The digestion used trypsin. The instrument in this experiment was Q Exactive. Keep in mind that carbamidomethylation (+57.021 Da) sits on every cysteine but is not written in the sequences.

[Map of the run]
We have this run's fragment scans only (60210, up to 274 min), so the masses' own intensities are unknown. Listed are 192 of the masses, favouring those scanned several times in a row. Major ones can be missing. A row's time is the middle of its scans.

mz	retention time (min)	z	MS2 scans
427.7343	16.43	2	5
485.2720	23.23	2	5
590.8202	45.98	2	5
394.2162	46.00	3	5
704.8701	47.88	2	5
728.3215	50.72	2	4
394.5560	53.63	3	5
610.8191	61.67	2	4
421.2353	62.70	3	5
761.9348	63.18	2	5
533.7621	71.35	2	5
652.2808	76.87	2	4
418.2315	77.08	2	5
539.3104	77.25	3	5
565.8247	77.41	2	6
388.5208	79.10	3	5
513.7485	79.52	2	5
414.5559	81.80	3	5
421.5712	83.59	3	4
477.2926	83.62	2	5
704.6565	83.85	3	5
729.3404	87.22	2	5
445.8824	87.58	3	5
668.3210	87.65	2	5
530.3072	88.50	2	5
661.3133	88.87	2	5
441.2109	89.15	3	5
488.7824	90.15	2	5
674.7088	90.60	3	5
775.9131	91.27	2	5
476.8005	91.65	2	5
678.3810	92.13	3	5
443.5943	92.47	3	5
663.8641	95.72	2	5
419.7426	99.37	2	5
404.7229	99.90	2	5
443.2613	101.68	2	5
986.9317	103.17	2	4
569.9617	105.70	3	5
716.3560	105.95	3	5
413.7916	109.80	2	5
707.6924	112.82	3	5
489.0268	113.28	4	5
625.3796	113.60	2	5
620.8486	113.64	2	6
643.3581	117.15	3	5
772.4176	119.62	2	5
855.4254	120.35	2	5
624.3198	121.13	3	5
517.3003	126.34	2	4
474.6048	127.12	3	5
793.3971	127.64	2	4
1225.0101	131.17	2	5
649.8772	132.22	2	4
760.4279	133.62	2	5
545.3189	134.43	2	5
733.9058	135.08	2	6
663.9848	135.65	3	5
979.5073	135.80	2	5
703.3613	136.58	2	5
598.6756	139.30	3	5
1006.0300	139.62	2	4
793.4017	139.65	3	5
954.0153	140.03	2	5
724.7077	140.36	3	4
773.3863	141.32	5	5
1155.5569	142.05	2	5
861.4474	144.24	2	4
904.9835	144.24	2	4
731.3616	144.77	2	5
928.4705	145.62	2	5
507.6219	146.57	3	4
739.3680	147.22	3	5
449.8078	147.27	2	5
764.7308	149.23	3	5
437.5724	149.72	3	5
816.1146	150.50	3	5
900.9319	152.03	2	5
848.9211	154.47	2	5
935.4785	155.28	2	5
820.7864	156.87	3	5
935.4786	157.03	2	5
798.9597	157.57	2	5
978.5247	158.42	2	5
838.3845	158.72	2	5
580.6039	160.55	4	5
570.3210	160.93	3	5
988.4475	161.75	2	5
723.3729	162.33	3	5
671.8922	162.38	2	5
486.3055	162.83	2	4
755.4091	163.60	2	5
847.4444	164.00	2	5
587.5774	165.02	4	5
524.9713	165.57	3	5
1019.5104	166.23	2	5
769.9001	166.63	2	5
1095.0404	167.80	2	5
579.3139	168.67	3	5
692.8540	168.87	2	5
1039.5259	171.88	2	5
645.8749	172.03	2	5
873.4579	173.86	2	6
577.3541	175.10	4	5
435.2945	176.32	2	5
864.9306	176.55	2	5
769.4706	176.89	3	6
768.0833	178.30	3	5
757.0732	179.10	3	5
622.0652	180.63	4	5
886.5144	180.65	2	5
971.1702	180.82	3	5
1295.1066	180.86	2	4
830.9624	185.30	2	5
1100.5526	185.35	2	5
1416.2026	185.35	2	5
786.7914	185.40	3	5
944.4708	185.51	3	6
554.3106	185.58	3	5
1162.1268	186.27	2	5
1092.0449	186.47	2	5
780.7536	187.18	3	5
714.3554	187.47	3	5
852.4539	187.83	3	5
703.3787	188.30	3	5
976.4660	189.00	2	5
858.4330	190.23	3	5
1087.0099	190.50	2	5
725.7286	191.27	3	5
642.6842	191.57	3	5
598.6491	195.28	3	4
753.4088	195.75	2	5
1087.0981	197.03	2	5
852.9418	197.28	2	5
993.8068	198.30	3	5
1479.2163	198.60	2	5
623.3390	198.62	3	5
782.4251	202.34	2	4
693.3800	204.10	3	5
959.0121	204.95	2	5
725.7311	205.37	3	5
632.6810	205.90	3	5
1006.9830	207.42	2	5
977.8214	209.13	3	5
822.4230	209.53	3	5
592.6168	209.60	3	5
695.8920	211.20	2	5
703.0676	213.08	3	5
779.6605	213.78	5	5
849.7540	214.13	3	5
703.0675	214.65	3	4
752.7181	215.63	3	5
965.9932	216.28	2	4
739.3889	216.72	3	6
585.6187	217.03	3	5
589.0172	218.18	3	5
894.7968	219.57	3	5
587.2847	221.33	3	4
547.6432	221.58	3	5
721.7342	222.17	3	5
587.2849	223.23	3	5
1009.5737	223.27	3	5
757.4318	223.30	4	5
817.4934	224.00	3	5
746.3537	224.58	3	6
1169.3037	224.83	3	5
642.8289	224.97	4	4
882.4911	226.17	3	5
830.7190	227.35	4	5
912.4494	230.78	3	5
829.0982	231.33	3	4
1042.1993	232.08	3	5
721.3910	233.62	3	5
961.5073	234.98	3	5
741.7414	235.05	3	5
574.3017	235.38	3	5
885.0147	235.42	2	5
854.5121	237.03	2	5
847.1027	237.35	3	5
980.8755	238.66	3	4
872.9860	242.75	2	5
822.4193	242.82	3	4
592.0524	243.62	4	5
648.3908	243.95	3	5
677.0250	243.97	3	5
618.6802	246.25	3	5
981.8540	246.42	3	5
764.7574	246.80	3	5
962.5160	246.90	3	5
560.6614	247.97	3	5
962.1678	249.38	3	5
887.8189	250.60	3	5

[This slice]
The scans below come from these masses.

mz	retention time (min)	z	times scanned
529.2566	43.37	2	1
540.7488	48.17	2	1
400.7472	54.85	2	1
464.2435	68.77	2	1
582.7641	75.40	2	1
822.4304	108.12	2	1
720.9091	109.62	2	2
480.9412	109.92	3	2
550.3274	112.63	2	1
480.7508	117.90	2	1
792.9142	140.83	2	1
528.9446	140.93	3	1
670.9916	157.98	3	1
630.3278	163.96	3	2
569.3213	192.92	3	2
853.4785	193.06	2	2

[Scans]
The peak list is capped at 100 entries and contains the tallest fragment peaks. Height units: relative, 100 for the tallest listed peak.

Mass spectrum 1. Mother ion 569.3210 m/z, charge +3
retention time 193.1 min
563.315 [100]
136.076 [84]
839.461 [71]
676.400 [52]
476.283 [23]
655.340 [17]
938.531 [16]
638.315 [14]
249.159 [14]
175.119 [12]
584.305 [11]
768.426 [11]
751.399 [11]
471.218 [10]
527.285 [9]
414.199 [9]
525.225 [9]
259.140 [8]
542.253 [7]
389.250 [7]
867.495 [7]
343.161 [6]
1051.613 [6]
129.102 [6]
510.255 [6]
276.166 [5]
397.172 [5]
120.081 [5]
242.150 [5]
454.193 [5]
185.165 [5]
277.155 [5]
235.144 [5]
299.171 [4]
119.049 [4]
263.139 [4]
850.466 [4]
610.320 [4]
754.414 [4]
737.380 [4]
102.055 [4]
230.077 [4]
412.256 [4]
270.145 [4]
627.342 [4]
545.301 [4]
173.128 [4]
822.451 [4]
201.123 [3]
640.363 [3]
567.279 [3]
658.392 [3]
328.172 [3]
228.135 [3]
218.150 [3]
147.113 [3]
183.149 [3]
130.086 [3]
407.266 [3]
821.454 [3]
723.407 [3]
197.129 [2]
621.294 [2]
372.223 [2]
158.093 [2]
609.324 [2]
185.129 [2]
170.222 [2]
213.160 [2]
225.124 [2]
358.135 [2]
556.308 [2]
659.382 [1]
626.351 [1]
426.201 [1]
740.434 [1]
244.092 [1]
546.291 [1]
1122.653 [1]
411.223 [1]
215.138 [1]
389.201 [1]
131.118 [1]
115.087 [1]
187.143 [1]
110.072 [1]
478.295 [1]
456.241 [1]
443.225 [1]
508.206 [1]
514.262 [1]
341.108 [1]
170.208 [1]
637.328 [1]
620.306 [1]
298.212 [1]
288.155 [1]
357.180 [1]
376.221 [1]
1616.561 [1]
Candidate: IQDNLALVYLSSITR 0.99
Matched peaks: y5 = 563.315, imm Y = 136.076, y7 = 839.461, y6 = 676.400, y4 = 476.283, b6 = 655.340, y8 = 938.531, b6-NH3 = 638.315, YL-CO internal = 249.159, y1 = 175.119, b5 = 584.305, b7 = 768.426, b7-NH3 = 751.399, b4 = 471.218, DNLA internal = 414.199, y2-NH3 = 259.140, y3 = 389.250, b8 = 867.495, DNL internal = 343.161, y9 = 1051.613, y2 = 276.166, b2 = 242.150, b4-NH3 = 454.193, LV-CO internal = 185.165, YL internal = 277.155, VY-CO internal = 235.144, NLA internal = 299.171, VY internal = 263.139, b8-NH3 = 850.466, DN internal = 230.077, NLAL internal = 412.256, LSS-H2O internal = 270.145, a6 = 627.342, y5-H2O = 545.301, LS-CO internal = 173.128, LS internal = 201.123, b5-NH3 = 567.279, y6-H2O = 658.392, NL internal = 228.135, y7-H2O = 821.454, IT-H2O internal = 197.129, y3-NH3 = 372.223, y1-NH3 = 158.093, LA internal = 185.129, LV internal = 213.160, b2-NH3 = 225.124, QDN internal = 358.135, a5 = 556.308, a7 = 740.434, QD internal = 244.092, y5-NH3 = 546.291, y10 = 1122.653, IT internal = 215.138, SSIT internal = 389.201, IT-CO internal = 187.143, a4 = 443.225, b6-H2O = 637.328, LAL internal = 298.212, LSS internal = 288.155, b3 = 357.180, LVY internal = 376.221

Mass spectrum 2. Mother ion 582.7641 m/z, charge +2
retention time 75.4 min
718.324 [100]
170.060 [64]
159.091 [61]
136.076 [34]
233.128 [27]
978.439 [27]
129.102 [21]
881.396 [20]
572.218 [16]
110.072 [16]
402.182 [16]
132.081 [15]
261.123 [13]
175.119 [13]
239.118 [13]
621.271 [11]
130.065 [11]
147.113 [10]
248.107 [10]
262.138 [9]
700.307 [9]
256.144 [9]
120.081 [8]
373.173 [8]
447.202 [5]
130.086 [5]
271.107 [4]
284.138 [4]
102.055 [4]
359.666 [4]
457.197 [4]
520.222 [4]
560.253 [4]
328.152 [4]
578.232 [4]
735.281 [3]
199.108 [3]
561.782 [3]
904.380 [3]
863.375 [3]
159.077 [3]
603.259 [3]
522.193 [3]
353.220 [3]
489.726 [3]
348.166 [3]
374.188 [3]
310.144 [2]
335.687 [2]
Candidate: WPYPTEEDK 0.99
Matched peaks: y6 = 718.324, imm W = 159.091, imm Y = 136.076, PY-CO internal = 233.128, y8 = 978.439, y1-H2O = 129.102, PTEED internal = 572.218, PY internal = 261.123, y5 = 621.271, y1 = 147.113, y2 = 262.138, y6-H2O = 700.307, a2 = 256.144, y3-H2O = 373.173, b3 = 447.202, y1-NH3 = 130.086, b2 = 284.138, imm E = 102.055, y6 2+ = 359.666, y4 = 520.222, PTE internal = 328.152, PT internal = 199.108, y7-H2O = 863.375, y5-H2O = 603.259, y8 2+ = 489.726

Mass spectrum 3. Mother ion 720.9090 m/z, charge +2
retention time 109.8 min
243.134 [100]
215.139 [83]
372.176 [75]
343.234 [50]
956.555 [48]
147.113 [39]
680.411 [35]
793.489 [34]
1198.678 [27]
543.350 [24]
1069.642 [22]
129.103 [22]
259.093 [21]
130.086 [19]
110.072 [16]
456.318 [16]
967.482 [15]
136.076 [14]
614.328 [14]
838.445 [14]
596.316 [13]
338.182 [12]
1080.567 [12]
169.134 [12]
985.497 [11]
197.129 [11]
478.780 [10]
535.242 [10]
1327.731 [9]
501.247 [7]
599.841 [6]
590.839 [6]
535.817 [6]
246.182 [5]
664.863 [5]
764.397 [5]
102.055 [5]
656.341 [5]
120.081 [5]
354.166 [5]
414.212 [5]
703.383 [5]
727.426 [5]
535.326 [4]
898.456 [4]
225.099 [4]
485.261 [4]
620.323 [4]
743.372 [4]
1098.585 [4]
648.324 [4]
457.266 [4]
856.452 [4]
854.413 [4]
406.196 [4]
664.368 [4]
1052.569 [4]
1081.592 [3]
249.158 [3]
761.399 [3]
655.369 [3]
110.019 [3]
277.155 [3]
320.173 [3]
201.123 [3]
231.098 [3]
Candidate: IEEIYLHSLPVK 0.99
Matched peaks: b2 = 243.134, a2 = 215.139, b3 = 372.176, y3 = 343.234, y8 = 956.555, y1 = 147.113, y6 = 680.411, y7 = 793.489, y10 = 1198.678, y5 = 543.350, y9 = 1069.642, y1-H2O = 129.103, EE internal = 259.093, y1-NH3 = 130.086, imm H = 110.072, y4 = 456.318, b8-H2O = 967.482, imm Y = 136.076, LHS internal = 338.182, b9-H2O = 1080.567, PV-CO internal = 169.134, b8 = 985.497, PV internal = 197.129, y8 2+ = 478.780, EEIY internal = 535.242, y11 = 1327.731, YLHS internal = 501.247, y10 2+ = 599.841, y10-H2O 2+ = 590.839, y2 = 246.182, imm E = 102.055, b3-H2O = 354.166, YLH internal = 414.212, y9 2+ = 535.326, b7 = 898.456, HS internal = 225.099, b4 = 485.261, b9 = 1098.585, b5 = 648.324, a4 = 457.266, EIY internal = 406.196, y11 2+ = 664.368, IY-CO internal = 249.158, b6 = 761.399, y11-H2O 2+ = 655.369, IY internal = 277.155, LHS-H2O internal = 320.173, SL internal = 201.123, EE-CO internal = 231.098

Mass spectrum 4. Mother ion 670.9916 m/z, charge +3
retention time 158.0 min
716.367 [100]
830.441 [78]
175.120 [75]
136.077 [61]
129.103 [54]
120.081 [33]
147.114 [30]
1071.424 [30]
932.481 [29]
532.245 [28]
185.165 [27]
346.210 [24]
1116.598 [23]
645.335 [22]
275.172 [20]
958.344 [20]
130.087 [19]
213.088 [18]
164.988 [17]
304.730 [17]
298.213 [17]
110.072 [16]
Candidate: unidentified

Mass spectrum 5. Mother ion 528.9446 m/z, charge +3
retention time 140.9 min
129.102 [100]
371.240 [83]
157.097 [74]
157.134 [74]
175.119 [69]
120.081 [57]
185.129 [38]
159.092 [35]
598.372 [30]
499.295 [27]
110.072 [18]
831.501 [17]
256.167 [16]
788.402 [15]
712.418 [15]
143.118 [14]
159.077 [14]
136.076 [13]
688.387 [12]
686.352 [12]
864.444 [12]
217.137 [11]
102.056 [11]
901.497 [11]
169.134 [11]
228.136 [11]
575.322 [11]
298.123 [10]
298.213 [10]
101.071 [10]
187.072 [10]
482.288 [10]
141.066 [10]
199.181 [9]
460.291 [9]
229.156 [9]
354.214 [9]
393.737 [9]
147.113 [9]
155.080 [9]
Candidate: AILMEEWNVQPVR 0.99
Matched peaks: y3 = 371.240, a2 = 157.134, y1 = 175.119, b2 = 185.129, imm W = 159.092, y5 = 598.372, y4 = 499.295, y6 = 712.418, imm E = 102.056, VQ internal = 228.136, b3 = 298.213, imm Q = 101.071, y3-NH3 = 354.214

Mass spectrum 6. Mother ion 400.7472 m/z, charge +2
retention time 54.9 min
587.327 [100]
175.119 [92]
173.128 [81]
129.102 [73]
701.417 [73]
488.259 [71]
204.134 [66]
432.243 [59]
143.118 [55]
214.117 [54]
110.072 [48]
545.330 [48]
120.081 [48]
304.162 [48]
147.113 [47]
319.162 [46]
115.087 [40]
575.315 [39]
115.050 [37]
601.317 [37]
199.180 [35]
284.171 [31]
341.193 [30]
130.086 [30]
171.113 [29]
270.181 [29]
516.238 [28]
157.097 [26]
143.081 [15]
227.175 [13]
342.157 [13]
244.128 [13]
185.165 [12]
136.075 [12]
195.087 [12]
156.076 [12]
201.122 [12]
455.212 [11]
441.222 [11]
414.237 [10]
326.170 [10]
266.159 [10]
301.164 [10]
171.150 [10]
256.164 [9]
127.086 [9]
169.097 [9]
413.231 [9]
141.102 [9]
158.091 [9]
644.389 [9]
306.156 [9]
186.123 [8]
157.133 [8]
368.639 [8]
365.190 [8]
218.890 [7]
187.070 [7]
Candidate: VGVILDGK 0.98
Matched peaks: a2 = 129.102, y7 = 701.417, y2 = 204.134, y4 = 432.243, y5 = 545.330, y1 = 147.113, y3 = 319.162, y1-NH3 = 130.086, GVI internal = 270.181, b2 = 157.097, y4-H2O = 414.237, b3 = 256.164, y6 = 644.389, y2-H2O = 186.123

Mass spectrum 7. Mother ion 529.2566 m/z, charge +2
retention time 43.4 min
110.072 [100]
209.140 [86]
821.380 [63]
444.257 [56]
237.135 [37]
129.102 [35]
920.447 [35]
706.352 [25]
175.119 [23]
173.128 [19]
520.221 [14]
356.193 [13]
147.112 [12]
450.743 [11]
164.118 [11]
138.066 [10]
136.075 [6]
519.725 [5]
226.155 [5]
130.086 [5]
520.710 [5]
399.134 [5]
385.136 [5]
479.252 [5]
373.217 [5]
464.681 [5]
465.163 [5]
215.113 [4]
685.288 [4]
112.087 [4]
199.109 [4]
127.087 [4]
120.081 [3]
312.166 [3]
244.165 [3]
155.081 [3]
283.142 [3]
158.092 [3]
Candidate: HVDFDAPTR 0.99
Matched peaks: imm H = 110.072, a2 = 209.140, y7 = 821.380, y4 = 444.257, b2 = 237.135, y8 = 920.447, y6 = 706.352, y1 = 175.119, y3-NH3 = 356.193, y3 = 373.217, b6 = 685.288, imm R-NH3 = 112.087, PT internal = 199.109, imm F = 120.081, y1-NH3 = 158.092

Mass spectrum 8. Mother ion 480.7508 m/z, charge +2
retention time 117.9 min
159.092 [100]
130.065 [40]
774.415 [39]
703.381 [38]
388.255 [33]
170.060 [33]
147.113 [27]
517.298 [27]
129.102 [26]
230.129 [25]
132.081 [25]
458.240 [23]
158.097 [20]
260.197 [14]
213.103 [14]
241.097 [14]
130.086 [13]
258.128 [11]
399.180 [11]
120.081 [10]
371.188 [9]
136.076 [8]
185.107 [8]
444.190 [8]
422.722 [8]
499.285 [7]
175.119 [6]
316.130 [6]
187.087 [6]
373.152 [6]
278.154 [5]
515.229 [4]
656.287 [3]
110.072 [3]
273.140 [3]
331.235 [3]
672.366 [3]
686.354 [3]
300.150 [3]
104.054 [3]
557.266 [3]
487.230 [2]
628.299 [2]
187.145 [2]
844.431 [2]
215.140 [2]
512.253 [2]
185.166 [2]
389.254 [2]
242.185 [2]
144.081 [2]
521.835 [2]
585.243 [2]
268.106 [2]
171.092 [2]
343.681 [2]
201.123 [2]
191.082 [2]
Candidate: WAWEGALK 0.99
Matched peaks: imm W = 159.092, y7 = 774.415, y6 = 703.381, y4 = 388.255, y1 = 147.113, y5 = 517.298, y1-H2O = 129.102, a2 = 230.129, y2 = 260.197, y1-NH3 = 130.086, b2 = 258.128, AWEG internal = 444.190, y5-H2O = 499.285, WE internal = 316.130, WEG internal = 373.152, y3 = 331.235, y6-NH3 = 686.354, y2-H2O = 242.185, y6-NH3 2+ = 343.681

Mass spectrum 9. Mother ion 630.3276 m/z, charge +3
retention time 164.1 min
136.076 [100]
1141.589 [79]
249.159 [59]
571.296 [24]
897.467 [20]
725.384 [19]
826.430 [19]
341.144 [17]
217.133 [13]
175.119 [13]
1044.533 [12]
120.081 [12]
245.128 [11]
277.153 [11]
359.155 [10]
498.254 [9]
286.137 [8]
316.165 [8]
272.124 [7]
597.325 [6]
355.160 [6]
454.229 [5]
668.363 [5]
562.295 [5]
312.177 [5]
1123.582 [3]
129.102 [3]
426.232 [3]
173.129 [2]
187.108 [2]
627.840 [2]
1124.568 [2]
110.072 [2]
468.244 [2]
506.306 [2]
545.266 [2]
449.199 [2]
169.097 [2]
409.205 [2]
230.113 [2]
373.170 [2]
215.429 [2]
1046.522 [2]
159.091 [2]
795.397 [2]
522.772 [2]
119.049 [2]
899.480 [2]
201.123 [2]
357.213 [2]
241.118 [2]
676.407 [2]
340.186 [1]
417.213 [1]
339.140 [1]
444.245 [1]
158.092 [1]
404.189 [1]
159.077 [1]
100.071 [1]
Candidate: YLGDVSIPFATGAVWHR 0.99
Matched peaks: imm Y = 136.076, y10 = 1141.589, a2 = 249.159, y10 2+ = 571.296, y8 = 897.467, y6 = 725.384, y7 = 826.430, PF-CO internal = 217.133, y1 = 175.119, y9 = 1044.533, imm F = 120.081, PF internal = 245.128, b2 = 277.153, GDVS internal = 359.155, y3 = 498.254, LGD internal = 286.137, b3-H2O = 316.165, GDV internal = 272.124, y4 = 597.325, y5 = 668.363, y10-H2O 2+ = 562.295, y2 = 312.177, y10-H2O = 1123.582, SI-CO internal = 173.129, VS internal = 187.108, y11 2+ = 627.840, y10-NH3 = 1124.568, imm H = 110.072, b4 = 449.199, VS-H2O internal = 169.097, ATG internal = 230.113, imm W = 159.091, y9 2+ = 522.772, SI internal = 201.123, y3-NH3 2+ = 241.118, PFAT internal = 417.213, y1-NH3 = 158.092, TG internal = 159.077

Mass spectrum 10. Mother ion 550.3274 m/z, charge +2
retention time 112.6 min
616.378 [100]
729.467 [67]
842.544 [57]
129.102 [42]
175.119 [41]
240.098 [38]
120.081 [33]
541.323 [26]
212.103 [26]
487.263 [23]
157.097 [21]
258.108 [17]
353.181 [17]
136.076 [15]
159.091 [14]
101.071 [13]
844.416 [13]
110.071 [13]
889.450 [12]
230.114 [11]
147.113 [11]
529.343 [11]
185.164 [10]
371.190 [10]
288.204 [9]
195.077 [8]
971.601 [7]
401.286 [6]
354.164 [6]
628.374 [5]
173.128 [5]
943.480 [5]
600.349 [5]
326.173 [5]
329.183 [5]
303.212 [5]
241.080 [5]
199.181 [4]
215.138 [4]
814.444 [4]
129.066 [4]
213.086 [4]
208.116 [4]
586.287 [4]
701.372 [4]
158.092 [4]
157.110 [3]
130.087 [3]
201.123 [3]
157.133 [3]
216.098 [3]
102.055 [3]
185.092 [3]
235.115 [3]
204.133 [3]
Candidate: QEIISQLIR 0.99
Matched peaks: y5 = 616.378, y6 = 729.467, y7 = 842.544, y1 = 175.119, b2-H2O = 240.098, precursor-H2O 2+ = 541.323, b2 = 258.108, b3-H2O = 353.181, a1 = 101.071, a2 = 230.114, y4 = 529.343, b3 = 371.190, y2 = 288.204, y8 = 971.601, y3 = 401.286, b3-NH3 = 354.164, IS-CO internal = 173.128, ISQ internal = 329.183, b2-NH3 = 241.080, y1-NH3 = 158.092, y1-H2O = 157.110, IS internal = 201.123, SQ internal = 216.098, imm E = 102.055

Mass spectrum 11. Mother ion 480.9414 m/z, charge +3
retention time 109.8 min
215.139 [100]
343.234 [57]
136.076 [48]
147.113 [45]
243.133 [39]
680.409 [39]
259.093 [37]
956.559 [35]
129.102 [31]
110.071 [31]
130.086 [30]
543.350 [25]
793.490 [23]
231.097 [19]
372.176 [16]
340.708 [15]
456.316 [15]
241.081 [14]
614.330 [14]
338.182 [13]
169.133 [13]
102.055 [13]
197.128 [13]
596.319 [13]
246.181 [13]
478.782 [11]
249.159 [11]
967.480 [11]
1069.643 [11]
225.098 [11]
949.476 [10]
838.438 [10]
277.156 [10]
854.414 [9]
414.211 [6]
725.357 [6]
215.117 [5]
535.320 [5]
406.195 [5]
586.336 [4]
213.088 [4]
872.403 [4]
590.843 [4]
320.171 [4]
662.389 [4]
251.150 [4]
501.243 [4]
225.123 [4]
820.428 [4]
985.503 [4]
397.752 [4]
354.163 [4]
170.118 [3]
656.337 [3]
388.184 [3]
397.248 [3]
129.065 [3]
Same neutral mass as scan 3, in a different charge state and at about the same time. Recurring here: that scan's y4, y5, y6, y7, y8, y8 2+, y9 and y9 2+.
Candidate: IEEIYLHSLPVK 0.99
Matched peaks: a2 = 215.139, y3 = 343.234, imm Y = 136.076, y1 = 147.113, b2 = 243.133, y6 = 680.409, EE internal = 259.093, y8 = 956.559, y1-H2O = 129.102, imm H = 110.071, y1-NH3 = 130.086, y5 = 543.350, y7 = 793.490, EE-CO internal = 231.097, b3 = 372.176, y6 2+ = 340.708, y4 = 456.316, EE-H2O internal = 241.081, LHS internal = 338.182, PV-CO internal = 169.133, imm E = 102.055, PV internal = 197.128, y2 = 246.181, y8 2+ = 478.782, IY-CO internal = 249.159, b8-H2O = 967.480, y9 = 1069.643, HS internal = 225.098, IY internal = 277.156, YLH internal = 414.211, y9 2+ = 535.320, EIY internal = 406.195, y10-H2O 2+ = 590.843, LHS-H2O internal = 320.171, LH internal = 251.150, YLHS internal = 501.243, b2-H2O = 225.123, b8 = 985.503, b3-H2O = 354.163, EIY-H2O internal = 388.184, y7 2+ = 397.248

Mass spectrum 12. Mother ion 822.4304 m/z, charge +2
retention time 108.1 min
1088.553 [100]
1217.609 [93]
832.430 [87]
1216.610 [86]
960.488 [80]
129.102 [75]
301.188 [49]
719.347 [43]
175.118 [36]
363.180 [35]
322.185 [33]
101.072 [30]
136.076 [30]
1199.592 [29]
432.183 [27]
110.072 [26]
Candidate: LSAGVQQQLNLEGMR 0.99
Matched peaks: y9 = 1088.553, y10 M+1 = 1217.609, y7 = 832.430, y10 = 1216.610, y8 = 960.488, y6 = 719.347, y1 = 175.118, y3 = 363.180, imm Q = 101.072

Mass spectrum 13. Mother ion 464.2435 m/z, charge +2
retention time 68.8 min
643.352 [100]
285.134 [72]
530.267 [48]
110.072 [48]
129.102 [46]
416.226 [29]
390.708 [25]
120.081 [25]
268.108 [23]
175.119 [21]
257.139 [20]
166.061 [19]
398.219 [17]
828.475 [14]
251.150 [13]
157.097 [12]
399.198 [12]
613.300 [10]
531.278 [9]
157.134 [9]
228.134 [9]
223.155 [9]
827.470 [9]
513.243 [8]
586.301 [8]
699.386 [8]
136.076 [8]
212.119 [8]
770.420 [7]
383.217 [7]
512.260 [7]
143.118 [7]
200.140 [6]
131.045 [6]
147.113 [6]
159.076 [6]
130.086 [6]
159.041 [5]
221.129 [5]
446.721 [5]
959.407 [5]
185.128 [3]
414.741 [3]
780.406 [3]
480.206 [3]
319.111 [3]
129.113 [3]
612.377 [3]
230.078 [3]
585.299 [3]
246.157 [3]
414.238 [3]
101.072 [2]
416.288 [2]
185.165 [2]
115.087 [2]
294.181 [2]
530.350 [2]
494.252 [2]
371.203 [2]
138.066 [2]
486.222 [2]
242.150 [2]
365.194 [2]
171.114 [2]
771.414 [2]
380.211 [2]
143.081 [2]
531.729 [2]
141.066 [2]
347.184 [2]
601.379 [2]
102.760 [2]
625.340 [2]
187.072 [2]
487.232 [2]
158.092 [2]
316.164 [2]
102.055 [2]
Candidate: no confident match

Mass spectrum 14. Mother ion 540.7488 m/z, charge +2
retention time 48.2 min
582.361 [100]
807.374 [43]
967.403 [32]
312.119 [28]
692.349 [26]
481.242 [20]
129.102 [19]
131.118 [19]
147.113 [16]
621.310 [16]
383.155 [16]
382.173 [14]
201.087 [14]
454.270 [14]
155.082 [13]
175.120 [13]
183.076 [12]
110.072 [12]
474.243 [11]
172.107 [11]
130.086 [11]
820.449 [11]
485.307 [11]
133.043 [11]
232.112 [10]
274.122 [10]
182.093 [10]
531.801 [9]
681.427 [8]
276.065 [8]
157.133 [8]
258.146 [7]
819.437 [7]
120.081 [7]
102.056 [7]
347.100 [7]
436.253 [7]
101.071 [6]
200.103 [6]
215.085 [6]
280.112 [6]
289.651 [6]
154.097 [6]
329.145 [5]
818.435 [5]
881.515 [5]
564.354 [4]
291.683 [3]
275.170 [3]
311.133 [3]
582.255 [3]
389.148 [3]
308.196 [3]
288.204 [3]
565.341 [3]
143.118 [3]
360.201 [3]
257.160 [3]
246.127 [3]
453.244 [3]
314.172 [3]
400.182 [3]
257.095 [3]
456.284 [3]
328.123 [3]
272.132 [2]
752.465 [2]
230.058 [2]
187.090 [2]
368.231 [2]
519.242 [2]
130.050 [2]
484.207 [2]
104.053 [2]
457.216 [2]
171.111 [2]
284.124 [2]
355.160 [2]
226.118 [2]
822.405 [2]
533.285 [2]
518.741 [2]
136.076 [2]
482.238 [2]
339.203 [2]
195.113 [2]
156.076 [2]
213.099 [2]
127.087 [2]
Candidate: ICDAFNANR 0.99
Matched peaks: y7 = 807.374, y8 = 967.403, y6 = 692.349, y5 = 621.310, y1 = 175.120, y4 = 474.243, imm C(cam) = 133.043, b2 = 274.122, imm F = 120.081, CDA internal = 347.100, b3 = 389.148, y3 = 360.201, a2 = 246.127, y2-NH3 = 272.132, y8 2+ = 484.207, y4-NH3 = 457.216

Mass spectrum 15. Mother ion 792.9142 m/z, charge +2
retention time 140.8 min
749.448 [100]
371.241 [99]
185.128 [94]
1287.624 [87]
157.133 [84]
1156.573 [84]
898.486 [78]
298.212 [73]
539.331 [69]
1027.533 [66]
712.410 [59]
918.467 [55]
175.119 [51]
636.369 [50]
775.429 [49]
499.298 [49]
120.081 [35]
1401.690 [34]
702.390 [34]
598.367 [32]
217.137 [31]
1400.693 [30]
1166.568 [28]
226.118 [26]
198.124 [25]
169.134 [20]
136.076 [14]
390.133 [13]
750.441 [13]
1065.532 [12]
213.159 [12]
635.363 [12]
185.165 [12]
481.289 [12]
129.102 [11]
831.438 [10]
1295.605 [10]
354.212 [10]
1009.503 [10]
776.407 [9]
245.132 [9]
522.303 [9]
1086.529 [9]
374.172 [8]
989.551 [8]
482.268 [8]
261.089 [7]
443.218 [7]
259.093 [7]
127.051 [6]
Same neutral mass as scan 5, in a different charge state and at about the same time. Shared peaks include that scan's b2, b3, y1, y3, y4, y5 and y6.
Candidate: AILMEEWNVQPVR 0.99
Matched peaks: y3 = 371.241, b2 = 185.128, y10 = 1287.624, a2 = 157.133, y9 = 1156.573, y7 = 898.486, b3 = 298.212, y8 = 1027.533, y6 = 712.410, y1 = 175.119, y4 = 499.298, y11 M+1 = 1401.690, y5 = 598.367, LM-CO internal = 217.137, y11 = 1400.693, QP internal = 226.118, QP-CO internal = 198.124, MEE internal = 390.133, y4-H2O = 481.289, y3-NH3 = 354.212, LM internal = 245.132, b9 = 1086.529, LME internal = 374.172, y4-NH3 = 482.268, ME internal = 261.089, EE internal = 259.093

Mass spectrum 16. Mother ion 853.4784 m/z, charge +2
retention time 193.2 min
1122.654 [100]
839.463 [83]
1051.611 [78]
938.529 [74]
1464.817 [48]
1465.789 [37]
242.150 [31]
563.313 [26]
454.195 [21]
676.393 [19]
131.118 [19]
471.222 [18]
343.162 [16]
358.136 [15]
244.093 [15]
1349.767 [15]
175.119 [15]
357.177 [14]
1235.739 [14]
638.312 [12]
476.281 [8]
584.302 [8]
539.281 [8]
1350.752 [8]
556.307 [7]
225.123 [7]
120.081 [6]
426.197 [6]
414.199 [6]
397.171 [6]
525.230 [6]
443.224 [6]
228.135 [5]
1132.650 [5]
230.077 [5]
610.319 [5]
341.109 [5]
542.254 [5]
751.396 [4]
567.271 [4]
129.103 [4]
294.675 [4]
Same neutral mass as scan 1, in a different charge state and at about the same time. Shared peaks include scan 1's y1, y4, y5, y6, y7, y8, y9 and y10.
Candidate: IQDNLALVYLSSITR 0.99
Matched peaks: y10 = 1122.654, y7 = 839.463, y9 = 1051.611, y8 = 938.529, y13 = 1464.817, b2 = 242.150, y5 = 563.313, b4-NH3 = 454.195, y6 = 676.393, b4 = 471.222, DNL internal = 343.162, QDN internal = 358.136, QD internal = 244.093, y12 = 1349.767, y1 = 175.119, b3 = 357.177, y11 = 1235.739, b6-NH3 = 638.312, y4 = 476.281, b5 = 584.302, a5 = 556.307, b2-NH3 = 225.123, DNLA internal = 414.199, a4 = 443.224, NL internal = 228.135, DN internal = 230.077, b7-NH3 = 751.396, b5-NH3 = 567.271

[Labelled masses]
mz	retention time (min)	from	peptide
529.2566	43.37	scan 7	HVDFDAPTR
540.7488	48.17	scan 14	ICDAFNANR
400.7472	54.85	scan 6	VGVILDGK
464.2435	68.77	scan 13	not assigned
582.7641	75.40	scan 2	WPYPTEEDK
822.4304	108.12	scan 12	LSAGVQQQLNLEGMR
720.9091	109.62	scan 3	IEEIYLHSLPVK
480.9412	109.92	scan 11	IEEIYLHSLPVK
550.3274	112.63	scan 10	QEIISQLIR
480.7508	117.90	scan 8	WAWEGALK
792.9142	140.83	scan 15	AILMEEWNVQPVR
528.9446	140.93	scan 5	AILMEEWNVQPVR
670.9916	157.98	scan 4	not assigned
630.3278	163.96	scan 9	YLGDVSIPFATGAVWHR
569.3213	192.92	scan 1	IQDNLALVYLSSITR
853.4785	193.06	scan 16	IQDNLALVYLSSITR